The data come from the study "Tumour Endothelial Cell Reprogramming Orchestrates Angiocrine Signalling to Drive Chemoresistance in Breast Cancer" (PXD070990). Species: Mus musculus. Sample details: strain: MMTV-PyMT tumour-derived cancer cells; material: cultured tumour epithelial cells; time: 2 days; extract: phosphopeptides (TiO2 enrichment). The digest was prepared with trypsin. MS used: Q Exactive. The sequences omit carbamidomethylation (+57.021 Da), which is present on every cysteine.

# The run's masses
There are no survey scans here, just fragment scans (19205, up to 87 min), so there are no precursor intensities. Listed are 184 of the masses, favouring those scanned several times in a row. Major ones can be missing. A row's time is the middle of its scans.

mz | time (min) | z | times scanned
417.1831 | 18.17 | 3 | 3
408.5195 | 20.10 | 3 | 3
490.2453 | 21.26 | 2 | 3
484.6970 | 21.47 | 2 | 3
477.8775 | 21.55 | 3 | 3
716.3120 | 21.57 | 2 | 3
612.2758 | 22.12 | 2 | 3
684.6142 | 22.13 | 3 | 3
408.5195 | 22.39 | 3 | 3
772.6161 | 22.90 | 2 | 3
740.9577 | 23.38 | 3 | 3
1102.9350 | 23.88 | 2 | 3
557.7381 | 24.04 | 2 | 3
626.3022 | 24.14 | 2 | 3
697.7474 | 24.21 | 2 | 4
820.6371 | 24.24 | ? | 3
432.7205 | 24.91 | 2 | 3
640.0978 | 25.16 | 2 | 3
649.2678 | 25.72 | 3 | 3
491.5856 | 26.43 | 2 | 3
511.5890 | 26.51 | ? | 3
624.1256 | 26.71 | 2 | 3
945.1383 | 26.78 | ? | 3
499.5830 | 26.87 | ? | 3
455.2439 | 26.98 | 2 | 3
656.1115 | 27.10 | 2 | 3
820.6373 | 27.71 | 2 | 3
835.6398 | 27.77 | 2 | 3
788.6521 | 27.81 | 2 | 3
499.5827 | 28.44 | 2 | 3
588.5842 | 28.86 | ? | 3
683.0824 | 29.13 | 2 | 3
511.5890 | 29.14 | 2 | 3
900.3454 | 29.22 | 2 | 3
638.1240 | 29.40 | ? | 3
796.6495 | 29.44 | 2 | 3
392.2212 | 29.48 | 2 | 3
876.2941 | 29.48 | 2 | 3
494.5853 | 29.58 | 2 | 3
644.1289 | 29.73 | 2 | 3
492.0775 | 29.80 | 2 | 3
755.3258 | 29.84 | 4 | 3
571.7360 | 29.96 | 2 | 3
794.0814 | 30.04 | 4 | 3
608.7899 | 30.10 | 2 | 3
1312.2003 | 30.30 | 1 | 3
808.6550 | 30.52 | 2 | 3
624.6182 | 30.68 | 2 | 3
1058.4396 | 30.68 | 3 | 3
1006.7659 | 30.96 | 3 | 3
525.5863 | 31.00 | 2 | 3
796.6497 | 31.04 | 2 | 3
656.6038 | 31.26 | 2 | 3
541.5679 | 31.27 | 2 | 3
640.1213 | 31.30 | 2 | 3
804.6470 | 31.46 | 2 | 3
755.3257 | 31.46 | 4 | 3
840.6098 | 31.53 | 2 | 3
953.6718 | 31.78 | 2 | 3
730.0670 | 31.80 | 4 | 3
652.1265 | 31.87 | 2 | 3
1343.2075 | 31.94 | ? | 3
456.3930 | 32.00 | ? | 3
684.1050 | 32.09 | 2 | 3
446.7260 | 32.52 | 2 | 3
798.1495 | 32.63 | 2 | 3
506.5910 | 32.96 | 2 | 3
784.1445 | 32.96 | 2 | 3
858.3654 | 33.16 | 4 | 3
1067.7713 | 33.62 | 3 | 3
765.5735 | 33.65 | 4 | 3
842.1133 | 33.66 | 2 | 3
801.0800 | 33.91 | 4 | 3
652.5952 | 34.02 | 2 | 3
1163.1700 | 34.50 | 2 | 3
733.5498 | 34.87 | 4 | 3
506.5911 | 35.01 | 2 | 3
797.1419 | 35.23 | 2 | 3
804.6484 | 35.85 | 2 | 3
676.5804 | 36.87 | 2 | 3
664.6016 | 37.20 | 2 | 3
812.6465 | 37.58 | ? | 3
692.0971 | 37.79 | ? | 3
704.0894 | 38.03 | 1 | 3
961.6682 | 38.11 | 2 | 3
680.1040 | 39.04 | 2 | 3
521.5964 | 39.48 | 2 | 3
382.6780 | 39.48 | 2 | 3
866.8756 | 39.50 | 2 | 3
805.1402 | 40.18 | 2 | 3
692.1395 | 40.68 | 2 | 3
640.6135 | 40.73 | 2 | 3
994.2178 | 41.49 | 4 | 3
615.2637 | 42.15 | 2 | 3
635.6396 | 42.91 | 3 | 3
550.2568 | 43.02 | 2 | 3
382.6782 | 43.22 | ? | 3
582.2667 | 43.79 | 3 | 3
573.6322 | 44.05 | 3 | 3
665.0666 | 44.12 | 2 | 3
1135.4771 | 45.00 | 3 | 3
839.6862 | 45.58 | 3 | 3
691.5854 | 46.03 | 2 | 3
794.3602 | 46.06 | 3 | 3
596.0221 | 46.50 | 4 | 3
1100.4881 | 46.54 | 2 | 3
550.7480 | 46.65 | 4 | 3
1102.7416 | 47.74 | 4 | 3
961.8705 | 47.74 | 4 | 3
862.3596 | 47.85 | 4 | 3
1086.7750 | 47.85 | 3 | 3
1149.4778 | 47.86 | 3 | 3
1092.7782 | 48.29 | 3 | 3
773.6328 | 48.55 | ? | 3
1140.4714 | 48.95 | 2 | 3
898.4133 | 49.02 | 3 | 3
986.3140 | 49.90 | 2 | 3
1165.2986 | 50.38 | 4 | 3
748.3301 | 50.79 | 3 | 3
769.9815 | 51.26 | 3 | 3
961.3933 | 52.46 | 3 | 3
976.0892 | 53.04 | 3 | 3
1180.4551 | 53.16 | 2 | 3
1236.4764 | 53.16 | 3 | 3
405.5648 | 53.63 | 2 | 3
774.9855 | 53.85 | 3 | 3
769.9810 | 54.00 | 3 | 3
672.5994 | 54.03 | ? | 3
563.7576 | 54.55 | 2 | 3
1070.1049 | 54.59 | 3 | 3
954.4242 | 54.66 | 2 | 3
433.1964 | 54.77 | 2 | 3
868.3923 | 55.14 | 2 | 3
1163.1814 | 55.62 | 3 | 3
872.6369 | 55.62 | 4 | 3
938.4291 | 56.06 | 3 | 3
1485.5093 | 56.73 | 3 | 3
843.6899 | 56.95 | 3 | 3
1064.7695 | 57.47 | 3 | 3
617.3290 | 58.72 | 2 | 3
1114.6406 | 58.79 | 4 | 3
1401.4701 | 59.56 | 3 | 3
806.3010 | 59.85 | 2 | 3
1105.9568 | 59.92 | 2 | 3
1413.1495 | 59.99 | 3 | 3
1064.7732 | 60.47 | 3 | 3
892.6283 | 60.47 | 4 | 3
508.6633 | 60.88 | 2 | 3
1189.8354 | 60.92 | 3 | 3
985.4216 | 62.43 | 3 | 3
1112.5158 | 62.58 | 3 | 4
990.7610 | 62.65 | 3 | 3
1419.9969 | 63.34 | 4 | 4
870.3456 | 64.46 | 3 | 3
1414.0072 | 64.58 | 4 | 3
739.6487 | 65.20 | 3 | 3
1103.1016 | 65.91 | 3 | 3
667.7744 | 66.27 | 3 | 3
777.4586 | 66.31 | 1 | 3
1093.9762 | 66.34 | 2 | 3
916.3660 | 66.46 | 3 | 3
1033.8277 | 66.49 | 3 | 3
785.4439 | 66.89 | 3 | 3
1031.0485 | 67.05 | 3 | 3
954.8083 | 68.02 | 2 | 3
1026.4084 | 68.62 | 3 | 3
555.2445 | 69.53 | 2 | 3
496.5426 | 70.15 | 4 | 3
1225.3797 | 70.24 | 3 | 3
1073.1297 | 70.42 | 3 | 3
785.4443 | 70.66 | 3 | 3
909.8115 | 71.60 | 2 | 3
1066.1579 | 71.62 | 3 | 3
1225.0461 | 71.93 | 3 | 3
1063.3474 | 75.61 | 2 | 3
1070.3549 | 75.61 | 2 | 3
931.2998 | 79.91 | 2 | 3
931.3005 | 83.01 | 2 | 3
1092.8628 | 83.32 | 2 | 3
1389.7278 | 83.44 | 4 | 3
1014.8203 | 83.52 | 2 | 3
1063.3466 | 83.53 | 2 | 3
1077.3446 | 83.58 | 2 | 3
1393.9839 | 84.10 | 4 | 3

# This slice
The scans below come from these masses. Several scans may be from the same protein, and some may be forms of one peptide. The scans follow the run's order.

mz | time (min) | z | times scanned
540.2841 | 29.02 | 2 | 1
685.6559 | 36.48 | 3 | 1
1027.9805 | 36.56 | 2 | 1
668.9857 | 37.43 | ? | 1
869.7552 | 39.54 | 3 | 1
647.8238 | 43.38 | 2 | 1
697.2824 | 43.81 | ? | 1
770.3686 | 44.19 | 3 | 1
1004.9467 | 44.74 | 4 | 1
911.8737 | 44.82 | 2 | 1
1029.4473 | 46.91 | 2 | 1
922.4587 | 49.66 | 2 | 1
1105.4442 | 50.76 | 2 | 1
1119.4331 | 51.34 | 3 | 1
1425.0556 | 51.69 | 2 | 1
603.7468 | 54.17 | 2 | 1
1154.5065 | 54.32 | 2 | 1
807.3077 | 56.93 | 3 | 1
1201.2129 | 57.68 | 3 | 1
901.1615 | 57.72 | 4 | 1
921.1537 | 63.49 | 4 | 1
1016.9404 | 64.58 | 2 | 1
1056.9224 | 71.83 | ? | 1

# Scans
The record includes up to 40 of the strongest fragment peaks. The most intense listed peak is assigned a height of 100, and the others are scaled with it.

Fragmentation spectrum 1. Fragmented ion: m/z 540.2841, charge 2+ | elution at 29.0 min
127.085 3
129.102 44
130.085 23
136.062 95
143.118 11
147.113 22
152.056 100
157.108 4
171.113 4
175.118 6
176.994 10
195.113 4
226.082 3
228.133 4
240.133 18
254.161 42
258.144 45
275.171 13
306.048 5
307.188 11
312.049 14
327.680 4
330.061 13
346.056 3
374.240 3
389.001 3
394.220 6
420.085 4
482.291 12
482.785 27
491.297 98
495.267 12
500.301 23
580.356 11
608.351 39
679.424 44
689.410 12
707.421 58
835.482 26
Hits:
#1 RPAS[Phospho]TLVQK: 75%
#2 RPAST[Phospho]LVQK: 25%
Localization is not certain.
Protein: Sphingosine kinase 1 (Sphk1, Q8CI15)
Matched peaks, taking the likeliest candidate: 491.297 precursor-H3PO4++, 707.421 b7-H3PO4, 258.144 y2-NH3, 129.102 y1-H2O, 254.161 b2, 608.351 b6-H3PO4, 835.482 b8-H3PO4, 130.085 y1-NH3, 147.113 y1, 275.171 y2, 495.267 b5-H3PO4, 307.188 b3-H2O, 394.220 b4-H3PO4, 228.133 internal VQ, 374.240 y3

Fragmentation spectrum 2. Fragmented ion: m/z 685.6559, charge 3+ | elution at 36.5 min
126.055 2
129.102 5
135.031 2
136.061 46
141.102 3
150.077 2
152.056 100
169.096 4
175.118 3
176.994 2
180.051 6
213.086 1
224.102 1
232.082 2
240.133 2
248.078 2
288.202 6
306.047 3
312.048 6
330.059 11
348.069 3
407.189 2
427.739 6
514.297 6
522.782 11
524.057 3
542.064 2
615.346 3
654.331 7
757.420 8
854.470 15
Hits:
#1 GNKS[Phospho]PSPPPDGSPAATPEIR: 45%
#2 GNKSPS[Phospho]PPPDGSPAATPEIR: 40%
Localization is not certain.
Protein: Myc box-dependent-interacting protein 1 (Bin1, O08539)
Matched peaks, taking the likeliest candidate: 854.470 y8, 757.420 y7, 654.331 y13++, 514.297 y4, 288.202 y2, 427.739 y8++, 615.346 y5, 175.118 y1

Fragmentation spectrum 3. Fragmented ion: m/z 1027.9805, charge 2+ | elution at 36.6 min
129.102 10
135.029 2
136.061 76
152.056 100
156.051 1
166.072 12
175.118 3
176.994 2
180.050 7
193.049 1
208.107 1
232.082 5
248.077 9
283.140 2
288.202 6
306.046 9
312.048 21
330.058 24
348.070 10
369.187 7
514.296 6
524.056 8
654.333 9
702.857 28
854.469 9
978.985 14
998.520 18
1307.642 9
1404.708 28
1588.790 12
Hits:
#1 GNKS[Phospho]PSPPPDGSPAATPEIR: 90%
Protein: Myc box-dependent-interacting protein 1 (Bin1, O08539)
Matched peaks: 1404.708 y14, 702.857 y14++, 998.520 y10, 978.985 precursor-H3PO4++, 1588.790 y16, 854.469 y8, 1307.642 y13, 654.333 y13++, 369.187 b4-H3PO4, 514.296 y4, 288.202 y2, 175.118 y1, 283.140 b3-NH3

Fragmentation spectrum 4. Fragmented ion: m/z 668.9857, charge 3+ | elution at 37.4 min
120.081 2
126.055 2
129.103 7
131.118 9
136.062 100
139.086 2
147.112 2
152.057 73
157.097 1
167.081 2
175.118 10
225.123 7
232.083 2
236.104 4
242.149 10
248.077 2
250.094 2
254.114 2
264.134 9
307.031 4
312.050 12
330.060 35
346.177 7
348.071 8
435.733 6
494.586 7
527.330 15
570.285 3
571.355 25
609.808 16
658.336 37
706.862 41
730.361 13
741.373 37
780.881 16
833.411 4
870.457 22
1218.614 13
Hits:
#1 IQPSS[Phospho]PPPNHPSNHLFR: 85%
Protein: Serine/threonine-protein kinase SIK3 (Sik3, Q6P4S6)
Matched peaks: 706.862 y12++, 741.373 y13-H3PO4++, 658.336 y11++, 870.457 y7, 609.808 y10++, 1218.614 y10, 242.149 b2, 175.118 y1, 225.123 b2-NH3, 435.733 y7++, 833.411 y15-H3PO4++, 120.081 imm F

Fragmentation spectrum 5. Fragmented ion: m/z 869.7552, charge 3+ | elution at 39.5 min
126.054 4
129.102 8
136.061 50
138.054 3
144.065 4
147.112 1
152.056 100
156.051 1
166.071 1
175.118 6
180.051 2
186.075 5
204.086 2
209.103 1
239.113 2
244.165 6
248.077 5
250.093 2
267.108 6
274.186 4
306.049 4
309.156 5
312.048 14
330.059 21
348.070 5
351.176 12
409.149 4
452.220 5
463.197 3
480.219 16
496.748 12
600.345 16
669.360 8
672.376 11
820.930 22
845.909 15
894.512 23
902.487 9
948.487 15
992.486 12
Hits:
#1 VNHEPEPASGASPGATIPKS[Phospho]PSQLR: 90%
Protein: Myc box-dependent-interacting protein 1 (Bin1, O08539)
Matched peaks: 894.512 y8-H3PO4, 600.345 y5, 480.219 b4, 496.748 y8++, 992.486 y8, 351.176 b3, 902.487 y19-H3PO4++, 669.360 y6-H3PO4, 175.118 y1, 463.197 b4-NH3

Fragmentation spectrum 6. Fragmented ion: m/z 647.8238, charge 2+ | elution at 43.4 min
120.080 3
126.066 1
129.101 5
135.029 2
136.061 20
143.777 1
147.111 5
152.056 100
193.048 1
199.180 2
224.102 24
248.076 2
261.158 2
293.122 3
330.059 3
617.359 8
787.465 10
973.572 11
Hits:
#1 S[Phospho]PGSVAVSNGVIK: 90%
Protein: SEC23-interacting protein (Sec23ip, Q6NZC7)
Matched peaks: 224.102 b3-H3PO4, 973.572 y10, 787.465 y8, 617.359 y6, 129.101 y1-H2O, 147.111 y1

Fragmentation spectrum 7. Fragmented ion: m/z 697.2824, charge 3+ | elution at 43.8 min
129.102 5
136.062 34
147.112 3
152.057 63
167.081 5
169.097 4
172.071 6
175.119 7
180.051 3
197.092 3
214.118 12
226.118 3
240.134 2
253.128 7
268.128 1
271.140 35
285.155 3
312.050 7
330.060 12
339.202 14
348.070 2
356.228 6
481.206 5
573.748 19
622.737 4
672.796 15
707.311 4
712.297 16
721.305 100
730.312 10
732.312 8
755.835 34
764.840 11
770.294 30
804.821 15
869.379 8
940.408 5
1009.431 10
Hits:
#1 VNGLPS[Phospho]PTHS[Phospho]AHCSFYR: 98%
Protein: Isoform 2 of Serine/threonine-protein kinase DCLK1 (Dclk1, Q9JLM8-2) (or a close relative)
Matched peaks: 271.140 b3, 573.748 y9-H3PO4++, 672.796 y11-H3PO4++, 804.821 y13-H3PO4++, 214.118 b2, 1009.431 y8-H3PO4, 732.312 y5, 869.379 y6, 253.128 b3-H2O, 175.119 y1, 940.408 y7, 622.737 y9++, 285.155 internal NGL, 197.092 b2-NH3

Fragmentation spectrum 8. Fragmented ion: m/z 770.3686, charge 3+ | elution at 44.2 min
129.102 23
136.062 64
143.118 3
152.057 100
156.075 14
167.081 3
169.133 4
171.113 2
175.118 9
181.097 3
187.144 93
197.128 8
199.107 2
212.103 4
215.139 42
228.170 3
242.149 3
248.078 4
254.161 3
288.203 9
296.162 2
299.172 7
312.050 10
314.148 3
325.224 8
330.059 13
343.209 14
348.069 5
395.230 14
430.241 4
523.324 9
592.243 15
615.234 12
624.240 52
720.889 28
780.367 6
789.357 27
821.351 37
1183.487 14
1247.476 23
Hits:
#1 TLEPVKPPTVPNDY[Phospho]M[Oxidation]TSPAR: 85%
#2 TLEPVKPPTVPNDYM[Oxidation]T[Phospho]SPAR: 5%
Localization is not certain.
Protein: Abl interactor 1 (Abi1, Q8CBW3)
Matched peaks, taking the likeliest candidate: 187.144 a2, 624.240 y10++, 215.139 b2, 821.351 y14++, 789.357 y14-CH4SO++, 1247.476 y10, 592.243 y10-CH4SO++, 343.209 y3, 395.230 internal PPTV, 615.234 y10-H2O++, 175.118 y1, 197.128 b2-H2O, 325.224 internal PVK, 430.241 y4, 212.103 internal PN, 228.170 internal VK, 181.097 internal PT-H2O, 199.107 internal PT, 296.162 internal PPT, 171.113 internal PT-CO

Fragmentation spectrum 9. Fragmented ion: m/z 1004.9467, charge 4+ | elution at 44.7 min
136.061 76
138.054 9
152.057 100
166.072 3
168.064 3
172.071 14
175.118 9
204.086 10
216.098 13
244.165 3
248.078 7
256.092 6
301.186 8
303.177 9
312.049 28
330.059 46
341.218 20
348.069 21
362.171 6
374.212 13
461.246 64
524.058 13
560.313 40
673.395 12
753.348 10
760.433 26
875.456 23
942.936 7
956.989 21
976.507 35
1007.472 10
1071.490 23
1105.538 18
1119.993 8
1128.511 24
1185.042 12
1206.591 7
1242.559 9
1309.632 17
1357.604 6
Hits:
#1 TGGIGDSRPPSFHPHASGGS[Phospho]QENLDNDTETDSLVSAQR: 40%
#2 TGGIGDSRPPSFHPHAS[Phospho]GGSQENLDNDTETDSLVSAQR: 40%
#3 TGGIGDS[Phospho]RPPSFHPHASGGSQENLDNDTETDSLVSAQR: 5%
#4 TGGIGDSRPPS[Phospho]FHPHASGGSQENLDNDTETDSLVSAQR: 5%
Localization is not certain.
Protein: Segment polarity protein dishevelled homolog DVL-3 (Dvl3, Q61062)
Matched peaks, taking the likeliest candidate: 461.246 y4, 560.313 y5, 976.507 y9, 760.433 y7, 1128.511 b23-H3PO4++, 875.456 y8, 1071.490 b22-H3PO4++, 1105.538 y10, 1309.632 b13, 374.212 y3, 216.098 b3, 1185.042 b24-H3PO4++, 673.395 y6, 1007.472 b11-H2O, 303.177 y2, 1242.559 b25-H3PO4++, 175.118 y1, 1206.591 y11, 942.936 b20-H3PO4++

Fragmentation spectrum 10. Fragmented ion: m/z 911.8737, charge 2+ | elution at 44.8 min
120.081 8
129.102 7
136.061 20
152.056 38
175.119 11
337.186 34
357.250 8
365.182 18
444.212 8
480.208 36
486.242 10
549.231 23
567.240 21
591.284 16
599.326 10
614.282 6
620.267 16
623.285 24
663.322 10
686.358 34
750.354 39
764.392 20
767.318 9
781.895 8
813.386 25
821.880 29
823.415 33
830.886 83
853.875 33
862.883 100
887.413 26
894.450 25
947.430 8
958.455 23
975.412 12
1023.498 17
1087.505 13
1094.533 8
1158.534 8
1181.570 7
Hits:
#1 [Gln->pyro-Glu]-QLS[Phospho]ADSAEAHSLNM[Oxidation]NR: 75%
#2 [Gln->pyro-Glu]-QLSADS[Phospho]AEAHSLNM[Oxidation]NR: 25%
Localization is not certain.
Protein: Serine/threonine-protein kinase SIK3 (Sik3, Q6P4S6)
Matched peaks, taking the likeliest candidate: 862.883 precursor-H3PO4++, 750.354 y6, 480.208 b5-H3PO4, 686.358 y6-CH4SO, 823.415 y7-CH4SO, 887.413 y7, 894.450 y8-CH4SO, 623.285 y11++, 958.455 y8, 567.240 b6-H3PO4, 365.182 b4-H3PO4, 1023.498 y9-CH4SO, 591.284 y11-CH4SO++, 1087.505 y9, 975.412 b10-H3PO4, 175.119 y1, 663.322 y5, 486.242 y4-CH4SO, 599.326 y5-CH4SO, 767.318 b8-H3PO4, 1094.533 y10-CH4SO, 1158.534 y10, 1181.570 y11-CH4SO, 614.282 y11-H2O++

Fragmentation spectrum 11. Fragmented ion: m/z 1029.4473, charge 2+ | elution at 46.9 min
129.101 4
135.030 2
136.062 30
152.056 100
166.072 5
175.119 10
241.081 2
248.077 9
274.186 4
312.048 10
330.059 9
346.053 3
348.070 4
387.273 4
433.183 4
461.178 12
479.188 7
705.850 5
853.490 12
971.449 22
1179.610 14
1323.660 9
Hits:
#1 [Gln->pyro-Glu]-QSS[Phospho]GPGASSGPGGDHSELIVR: 45%
#2 [Gln->pyro-Glu]-QS[Phospho]SGPGASSGPGGDHSELIVR: 40%
#3 [Gln->pyro-Glu]-QSSGPGAS[Phospho]SGPGGDHSELIVR: 5%
Localization is not certain.
Protein: a variant or close relative of Elongation factor 1-delta (Eef1d, P57776)
Matched peaks, taking the likeliest candidate: 1179.610 y11, 853.490 y7, 175.119 y1, 1323.660 y13, 479.188 b6-H3PO4, 705.850 y14++, 274.186 y2, 387.273 y3

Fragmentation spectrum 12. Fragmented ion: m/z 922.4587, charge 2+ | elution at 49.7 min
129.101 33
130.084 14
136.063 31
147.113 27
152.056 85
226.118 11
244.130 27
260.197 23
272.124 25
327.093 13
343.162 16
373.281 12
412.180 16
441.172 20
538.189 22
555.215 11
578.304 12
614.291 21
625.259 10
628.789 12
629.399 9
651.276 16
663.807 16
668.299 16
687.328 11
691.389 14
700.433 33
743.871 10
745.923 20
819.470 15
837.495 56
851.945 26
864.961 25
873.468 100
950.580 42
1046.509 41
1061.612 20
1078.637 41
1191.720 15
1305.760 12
Hits:
#1 AS[Phospho]DGGANIQLHAQQLLK: 99%
Protein: Serine/threonine-protein kinase SIK3 (Sik3, Q6P4S6)
Matched peaks: 873.468 precursor-H3PO4++, 837.495 y7, 950.580 y8, 1046.509 b11-H3PO4, 1078.637 y9, 700.433 y6, 129.101 y1-H2O, 147.113 y1, 260.197 y2, 441.172 b6-H3PO4, 745.923 y14++, 1061.612 y9-NH3, 668.299 b8-H3PO4, 1191.720 y10, 373.281 y3, 1305.760 y11, 687.328 b14-H3PO4++, 555.215 b7-H3PO4, 743.871 b15-H3PO4++, 629.399 y5

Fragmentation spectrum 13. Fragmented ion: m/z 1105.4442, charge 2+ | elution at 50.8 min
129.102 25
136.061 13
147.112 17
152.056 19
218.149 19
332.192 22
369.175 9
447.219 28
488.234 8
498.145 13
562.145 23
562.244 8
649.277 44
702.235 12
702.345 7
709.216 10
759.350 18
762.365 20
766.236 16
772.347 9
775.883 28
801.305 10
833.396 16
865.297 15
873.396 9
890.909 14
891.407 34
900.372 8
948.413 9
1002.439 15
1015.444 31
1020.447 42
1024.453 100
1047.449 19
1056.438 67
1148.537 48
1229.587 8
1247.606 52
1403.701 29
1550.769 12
Hits:
#1 S[Phospho]M[Oxidation]DDDFGVVKEEISDDNAK: 99%
Protein: Segment polarity protein dishevelled homolog DVL-3 (Dvl3, Q61062)
Matched peaks: 1056.438 precursor-H3PO4++, 1247.606 y11, 1148.537 y10, 649.277 y6, 1020.447 y9, 891.407 y8, 1403.701 y13, 775.883 y14++, 447.219 y4, 129.102 y1-H2O, 562.145 b5-H3PO4, 332.192 y3, 762.365 y7, 218.149 y2, 147.112 y1, 766.236 b7-H3PO4, 833.396 y15++, 865.297 b8-H3PO4, 1002.439 y9-H2O, 890.909 y16++, 1550.769 y14, 709.216 b6-H3PO4, 948.413 y17++, 873.396 y8-H2O, 562.244 y5, 1229.587 y11-H2O, 702.345 y13++

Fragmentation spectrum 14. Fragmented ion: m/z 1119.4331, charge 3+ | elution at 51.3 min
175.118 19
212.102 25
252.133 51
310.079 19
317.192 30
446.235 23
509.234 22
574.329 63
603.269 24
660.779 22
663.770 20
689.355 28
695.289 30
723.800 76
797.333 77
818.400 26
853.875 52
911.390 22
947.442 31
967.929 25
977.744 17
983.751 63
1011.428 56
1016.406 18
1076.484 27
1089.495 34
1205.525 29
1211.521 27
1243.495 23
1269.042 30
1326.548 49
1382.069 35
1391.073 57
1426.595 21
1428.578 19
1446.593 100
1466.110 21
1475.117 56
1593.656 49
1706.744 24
Hits:
#1 GAT[Phospho]PAEDDEDKDIDLFGS[Phospho]DEEEEDKEAAR: 99%
Protein: Elongation factor 1-delta (Eef1d, P57776)
Matched peaks: 1446.593 y13-H3PO4, 797.333 y14-H3PO4++, 723.800 y13-H3PO4++, 574.329 y5, 1391.073 y24-H3PO4++, 1475.117 y26-H3PO4++, 853.875 y15-H3PO4++, 1593.656 y14-H3PO4, 1326.548 y23-H3PO4++, 1089.495 y19-H3PO4++, 947.442 y8, 1269.042 y22-H3PO4++, 317.192 y3, 695.289 y12-H3PO4++, 1205.525 y10, 689.355 y6, 1211.521 y21-H3PO4++, 1076.484 y9, 818.400 y7, 212.102 b3-H3PO4, 967.929 y17-H3PO4++, 1706.744 y15-H3PO4, 603.269 y10++, 446.235 y4, 509.234 b6-H3PO4, 911.390 y16-H3PO4++, 660.779 y11++, 1426.595 y25-H3PO4++, 175.118 y1, 310.079 b3, 1016.406 y26+++

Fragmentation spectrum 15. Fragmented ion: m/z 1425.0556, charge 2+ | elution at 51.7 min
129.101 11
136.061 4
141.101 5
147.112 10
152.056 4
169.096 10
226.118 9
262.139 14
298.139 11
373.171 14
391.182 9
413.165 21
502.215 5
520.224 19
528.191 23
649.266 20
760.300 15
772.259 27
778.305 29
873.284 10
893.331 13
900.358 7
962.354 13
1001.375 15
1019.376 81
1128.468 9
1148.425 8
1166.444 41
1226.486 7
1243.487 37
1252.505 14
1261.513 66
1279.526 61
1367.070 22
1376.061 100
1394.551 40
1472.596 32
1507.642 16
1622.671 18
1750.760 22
Hits:
#1 GATPAEDDEDKDIDLFGS[Phospho]DEEEEDK: 99%
Protein: Elongation factor 1-delta (Eef1d, P57776)
Matched peaks: 1376.061 precursor-H3PO4++, 1019.376 y9-H3PO4, 1261.513 y22-H3PO4++, 1279.526 y11-H3PO4, 1166.444 y10-H3PO4, 1394.551 y12-H3PO4, 1472.596 b14, 778.305 y6, 528.191 internal PAEDD, 1750.760 y15-H3PO4, 413.165 internal PAED, 649.266 y5, 520.224 y4, 1622.671 y14-H3PO4, 1507.642 y13-H3PO4, 760.300 y6-H2O, 1001.375 b10, 373.171 y3-H2O, 262.139 y2, 893.331 y7, 962.354 y8-H3PO4, 129.101 y1-H2O, 298.139 internal PAE, 169.096 internal PA, 147.112 y1, 391.182 y3, 1226.486 b12-H2O, 141.101 internal PA-CO, 502.215 y4-H2O

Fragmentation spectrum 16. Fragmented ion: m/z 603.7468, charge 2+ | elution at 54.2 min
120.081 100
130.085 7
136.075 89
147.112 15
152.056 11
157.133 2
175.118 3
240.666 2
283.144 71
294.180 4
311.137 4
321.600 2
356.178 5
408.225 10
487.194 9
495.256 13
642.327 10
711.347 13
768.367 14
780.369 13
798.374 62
Hits:
#1 FYSS[Phospho]FSGGFK: 95%
#2 FYS[Phospho]SFSGGFK: 5%
Localization is not certain.
Protein: von Willebrand factor A domain-containing protein 5A (Vwa5a, Q99KC8)
Matched peaks, taking the likeliest candidate: 120.081 imm F, 136.075 imm Y, 283.144 a2, 798.374 y8-H3PO4, 147.112 y1, 495.256 y5, 711.347 y7-H3PO4, 408.225 y4, 642.327 y6, 130.085 y1-NH3, 356.178 y7-H3PO4++, 311.137 b2, 294.180 y2

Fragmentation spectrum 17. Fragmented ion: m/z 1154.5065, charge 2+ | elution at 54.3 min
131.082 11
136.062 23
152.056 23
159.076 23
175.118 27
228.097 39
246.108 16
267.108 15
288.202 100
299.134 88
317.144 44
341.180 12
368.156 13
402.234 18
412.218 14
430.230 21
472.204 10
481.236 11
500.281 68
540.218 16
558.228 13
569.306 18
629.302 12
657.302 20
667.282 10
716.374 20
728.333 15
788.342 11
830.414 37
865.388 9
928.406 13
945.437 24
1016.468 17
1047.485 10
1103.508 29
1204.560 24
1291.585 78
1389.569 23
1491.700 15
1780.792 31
Hits:
#1 SASAISSDSISTSADNFS[Phospho]PDLR: 99%
Protein: Phosphatidylinositol-3,5-bisphosphate 3-phosphatase MTMR2 (Mtmr2, Q9Z2D1)
Matched peaks: 288.202 y2, 299.134 b4-H2O, 1291.585 y12-H3PO4, 500.281 y4, 317.144 b4, 228.097 b3-H2O, 830.414 y7-H3PO4, 1780.792 y17-H3PO4, 1103.508 y10-H3PO4, 175.118 y1, 1204.560 y11-H3PO4, 945.437 y8-H3PO4, 1389.569 y12, 159.076 b2, 430.230 b5, 716.374 y6-H3PO4, 402.234 a5, 569.306 y5-H3PO4, 1016.468 y9-H3PO4, 246.108 b3, 1491.700 y14-H3PO4, 412.218 b5-H2O, 788.342 b9-H2O, 131.082 a2, 667.282 y5

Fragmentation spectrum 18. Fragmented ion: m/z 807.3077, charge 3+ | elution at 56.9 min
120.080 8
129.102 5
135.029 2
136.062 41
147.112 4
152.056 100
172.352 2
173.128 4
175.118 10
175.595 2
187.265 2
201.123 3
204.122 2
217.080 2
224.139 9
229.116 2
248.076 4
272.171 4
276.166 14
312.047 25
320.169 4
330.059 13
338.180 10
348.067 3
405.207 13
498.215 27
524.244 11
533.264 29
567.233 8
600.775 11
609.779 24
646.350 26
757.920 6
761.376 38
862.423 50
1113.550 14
Hits: unknown

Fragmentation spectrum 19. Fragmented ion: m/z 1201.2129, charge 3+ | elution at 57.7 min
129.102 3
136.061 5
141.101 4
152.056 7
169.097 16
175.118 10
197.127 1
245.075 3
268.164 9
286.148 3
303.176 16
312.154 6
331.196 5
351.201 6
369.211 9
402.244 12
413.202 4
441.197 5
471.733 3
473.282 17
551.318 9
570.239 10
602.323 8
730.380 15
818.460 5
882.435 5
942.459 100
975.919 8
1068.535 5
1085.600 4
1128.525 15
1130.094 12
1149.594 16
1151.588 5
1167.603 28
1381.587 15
Hits:
#1 GPSPLVTM[Oxidation]TPAVPAVT[Phospho]PVDEESSDGEPDQEAVQR: 30%
#2 GPSPLVTM[Oxidation]TPAVPAVTPVDEES[Phospho]SDGEPDQEAVQR: 30%
#3 GPSPLVTM[Oxidation]TPAVPAVTPVDEESS[Phospho]DGEPDQEAVQR: 25%
Localization is not certain.
Protein: Serine/threonine-protein kinase SIK3 (Sik3, Q6P4S6)
Matched peaks, taking the likeliest candidate: 942.459 y8, 1167.603 b12, 473.282 y4, 1149.594 b12-H2O, 303.176 y2, 169.097 internal PA, 730.380 y6, 1128.525 y10, 402.244 y3, 175.118 y1, 570.239 internal PVDEE, 551.318 b6, 268.164 internal PAV, 369.211 internal TPAV, 602.323 y5, 312.154 internal PVD, 882.435 b9-H2O, 1068.535 b11, 441.197 internal PVDE, 141.101 internal PA-CO, 471.733 y8++, 245.075 internal DE, 286.148 y2-NH3, 197.127 internal VP

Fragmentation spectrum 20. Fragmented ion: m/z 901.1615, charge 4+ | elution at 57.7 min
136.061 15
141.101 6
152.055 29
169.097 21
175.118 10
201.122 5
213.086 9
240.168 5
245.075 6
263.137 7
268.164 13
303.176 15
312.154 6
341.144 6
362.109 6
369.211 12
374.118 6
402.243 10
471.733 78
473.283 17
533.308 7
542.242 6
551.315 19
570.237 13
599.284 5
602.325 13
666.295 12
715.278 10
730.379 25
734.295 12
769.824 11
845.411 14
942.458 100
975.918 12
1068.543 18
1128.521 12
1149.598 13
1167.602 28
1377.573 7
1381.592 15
Hits:
#1 GPSPLVTM[Oxidation]TPAVPAVT[Phospho]PVDEESSDGEPDQEAVQR: 50%
#2 GPSPLVTM[Oxidation]TPAVPAVTPVDEES[Phospho]SDGEPDQEAVQR: 20%
#3 GPSPLVTM[Oxidation]TPAVPAVTPVDEESS[Phospho]DGEPDQEAVQR: 15%
Localization is not certain.
Protein: Serine/threonine-protein kinase SIK3 (Sik3, Q6P4S6)
Matched peaks, taking the likeliest candidate: 942.458 y8, 471.733 y8++, 1167.602 b12, 730.379 y6, 169.097 internal PA, 551.315 b6, 1068.543 b11, 473.283 y4, 303.176 y2, 845.411 y7, 268.164 internal PAV, 602.325 y5, 1149.598 b12-H2O, 570.237 internal PVDEE, 369.211 internal TPAV, 1128.521 y10, 402.243 y3, 175.118 y1, 213.086 internal PD, 533.308 b6-H2O, 141.101 internal PA-CO, 312.154 internal PVD, 341.144 internal PDQ, 245.075 internal DE, 374.118 internal DEE, 201.122 internal VT

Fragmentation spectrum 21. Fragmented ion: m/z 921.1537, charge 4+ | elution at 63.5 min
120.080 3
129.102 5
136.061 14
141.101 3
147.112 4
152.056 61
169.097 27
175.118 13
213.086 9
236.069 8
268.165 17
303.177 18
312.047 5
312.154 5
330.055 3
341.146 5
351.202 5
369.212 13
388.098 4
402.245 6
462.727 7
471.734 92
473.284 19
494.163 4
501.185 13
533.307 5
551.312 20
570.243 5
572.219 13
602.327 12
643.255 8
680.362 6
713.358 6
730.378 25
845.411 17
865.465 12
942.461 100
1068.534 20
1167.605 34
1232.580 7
Hits:
#1 GPSPLVTM[Oxidation]TPAVPAVT[Phospho]PVDEESS[Phospho]DGEPDQEAVQR: 40%
#2 GPSPLVTM[Oxidation]TPAVPAVT[Phospho]PVDEES[Phospho]SDGEPDQEAVQR: 35%
#3 GPSPLVTM[Oxidation]TPAVPAVTPVDEES[Phospho]S[Phospho]DGEPDQEAVQR: 15%
Localization is not certain.
Protein: Serine/threonine-protein kinase SIK3 (Sik3, Q6P4S6)
Matched peaks, taking the likeliest candidate: 942.461 y8, 471.734 y8++, 1167.605 b12, 169.097 internal PA, 730.378 y6, 1068.534 b11, 551.312 b6, 473.284 y4, 303.177 y2, 845.411 y7, 268.165 internal PAV, 369.212 internal TPAV, 175.118 y1, 602.327 y5, 213.086 internal PD, 462.727 y8-H2O++, 713.358 y6-NH3, 402.245 y3, 570.243 internal PVDEE, 341.146 internal PDQ, 312.154 internal PVD, 533.307 b6-H2O, 141.101 internal PA-CO

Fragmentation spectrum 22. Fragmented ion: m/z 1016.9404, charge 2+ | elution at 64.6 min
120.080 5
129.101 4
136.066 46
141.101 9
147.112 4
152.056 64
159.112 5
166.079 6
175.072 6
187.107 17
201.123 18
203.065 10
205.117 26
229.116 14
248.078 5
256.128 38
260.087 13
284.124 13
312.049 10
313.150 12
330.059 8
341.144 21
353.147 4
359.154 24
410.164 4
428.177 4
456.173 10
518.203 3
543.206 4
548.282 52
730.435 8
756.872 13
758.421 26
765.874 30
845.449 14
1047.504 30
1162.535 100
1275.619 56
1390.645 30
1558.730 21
Hits:
#1 DLYRPLSSDDLDS[Phospho]VGDSV: 95%
Protein: Isoform 2 of Serine/threonine-protein kinase DCLK1 (Dclk1, Q9JLM8-2)
Matched peaks: 1162.535 b10, 1275.619 b11, 548.282 b4, 1047.504 b9, 1390.645 b12, 758.421 b6, 205.117 y2, 359.154 y4-H2O, 1558.730 b14-H3PO4, 201.123 a2, 187.107 y2-H2O, 845.449 b7, 229.116 b2, 260.087 internal GDS, 203.065 internal SD, 175.072 internal SS

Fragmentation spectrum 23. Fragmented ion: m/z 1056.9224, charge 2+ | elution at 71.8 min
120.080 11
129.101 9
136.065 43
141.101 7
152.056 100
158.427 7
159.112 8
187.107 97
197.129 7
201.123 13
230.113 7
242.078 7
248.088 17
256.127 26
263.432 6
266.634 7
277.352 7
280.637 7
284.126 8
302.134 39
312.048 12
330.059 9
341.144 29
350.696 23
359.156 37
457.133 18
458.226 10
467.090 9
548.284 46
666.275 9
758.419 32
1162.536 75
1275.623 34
Against scan 22, this peptide measures about 79.96 Da heavier. Shared peaks include scan 22's b4, b6, b10 and b11.
Hits:
#1 DLYRPLSSDDLDS[Phospho]VGDS[Phospho]V: 90%
Protein: Isoform 2 of Serine/threonine-protein kinase DCLK1 (Dclk1, Q9JLM8-2)
Matched peaks: 187.107 y2-H3PO4, 1162.536 b10, 548.284 b4, 302.134 y3-H3PO4, 359.156 y4-H3PO4, 1275.623 b11, 758.419 b6, 457.133 y4, 201.123 a2, 458.226 y5-H3PO4

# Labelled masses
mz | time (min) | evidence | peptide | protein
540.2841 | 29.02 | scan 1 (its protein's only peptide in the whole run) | RPAS[Phospho]TLVQK (site uncertain) | Sphk1 (rests on one peptide)
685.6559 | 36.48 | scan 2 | GNKS[Phospho]PSPPPDGSPAATPEIR (site uncertain) | Bin1
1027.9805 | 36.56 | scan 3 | GNKS[Phospho]PSPPPDGSPAATPEIR | Bin1
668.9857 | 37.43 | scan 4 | IQPSS[Phospho]PPPNHPSNHLFR | Sik3
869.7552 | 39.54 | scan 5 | VNHEPEPASGASPGATIPKS[Phospho]PSQLR | Bin1
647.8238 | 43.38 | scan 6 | S[Phospho]PGSVAVSNGVIK | Sec23ip
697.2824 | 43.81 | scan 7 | VNGLPS[Phospho]PTHS[Phospho]AHCSFYR | Dclk1 (or a close relative)
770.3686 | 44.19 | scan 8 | TLEPVKPPTVPNDY[Phospho]M[Oxidation]TSPAR (site uncertain) | Abi1
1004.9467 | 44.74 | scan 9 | TGGIGDSRPPSFHPHASGGS[Phospho]QENLDNDTETDSLVSAQR (site uncertain) | Dvl3
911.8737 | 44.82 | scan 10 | [Gln->pyro-Glu]-QLS[Phospho]ADSAEAHSLNM[Oxidation]NR (site uncertain) | Sik3
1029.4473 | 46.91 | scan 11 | [Gln->pyro-Glu]-QSS[Phospho]GPGASSGPGGDHSELIVR (site uncertain) | a variant or close relative of Eef1d
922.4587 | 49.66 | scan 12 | AS[Phospho]DGGANIQLHAQQLLK | Sik3
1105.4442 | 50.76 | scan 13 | S[Phospho]M[Oxidation]DDDFGVVKEEISDDNAK | Dvl3
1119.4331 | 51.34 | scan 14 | GAT[Phospho]PAEDDEDKDIDLFGS[Phospho]DEEEEDKEAAR | Eef1d
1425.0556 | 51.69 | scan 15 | GATPAEDDEDKDIDLFGS[Phospho]DEEEEDK | Eef1d
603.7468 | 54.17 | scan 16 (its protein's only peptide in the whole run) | FYSS[Phospho]FSGGFK (site uncertain) | Vwa5a (rests on one peptide)
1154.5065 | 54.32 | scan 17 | SASAISSDSISTSADNFS[Phospho]PDLR | Mtmr2
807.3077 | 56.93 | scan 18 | unknown | -
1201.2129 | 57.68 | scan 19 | GPSPLVTM[Oxidation]TPAVPAVT[Phospho]PVDEESSDGEPDQEAVQR (site uncertain) | Sik3
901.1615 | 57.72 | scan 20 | GPSPLVTM[Oxidation]TPAVPAVT[Phospho]PVDEESSDGEPDQEAVQR (site uncertain) | Sik3
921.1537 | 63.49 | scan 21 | GPSPLVTM[Oxidation]TPAVPAVT[Phospho]PVDEESS[Phospho]DGEPDQEAVQR (site uncertain) | Sik3
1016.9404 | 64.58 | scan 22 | DLYRPLSSDDLDS[Phospho]VGDSV | Dclk1
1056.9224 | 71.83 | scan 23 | DLYRPLSSDDLDS[Phospho]VGDS[Phospho]V | Dclk1

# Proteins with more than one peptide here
- Scans 2, 3 and 5: 2 peptides of Myc box-dependent-interacting protein 1 (Bin1, O08539). These scans cover residues 293-337 of its 588 residues.
- Scans 4, 10, 12, 19, 20 and 21: 4 peptides of Serine/threonine-protein kinase SIK3 (Sik3, Q6P4S6). These scans cover residues 550-566, 570-603, 775-791 and 912-927 of its 1369 residues.
- Scans 7, 22 and 23: 2 peptides of Isoform 2 of Serine/threonine-protein kinase DCLK1 (Dclk1, Q9JLM8-2). These scans cover residues 27-43 and 346-363 of its 363 residues. 1 of the peptides could also come from a close relative.
- Scans 9 and 13: 2 peptides of Segment polarity protein dishevelled homolog DVL-3 (Dvl3, Q61062). These scans cover residues 48-66 and 106-143 of its 716 residues.
- Scans 11, 14 and 15: 3 peptides of Elongation factor 1-delta (Eef1d, P57776) or of its close relatives.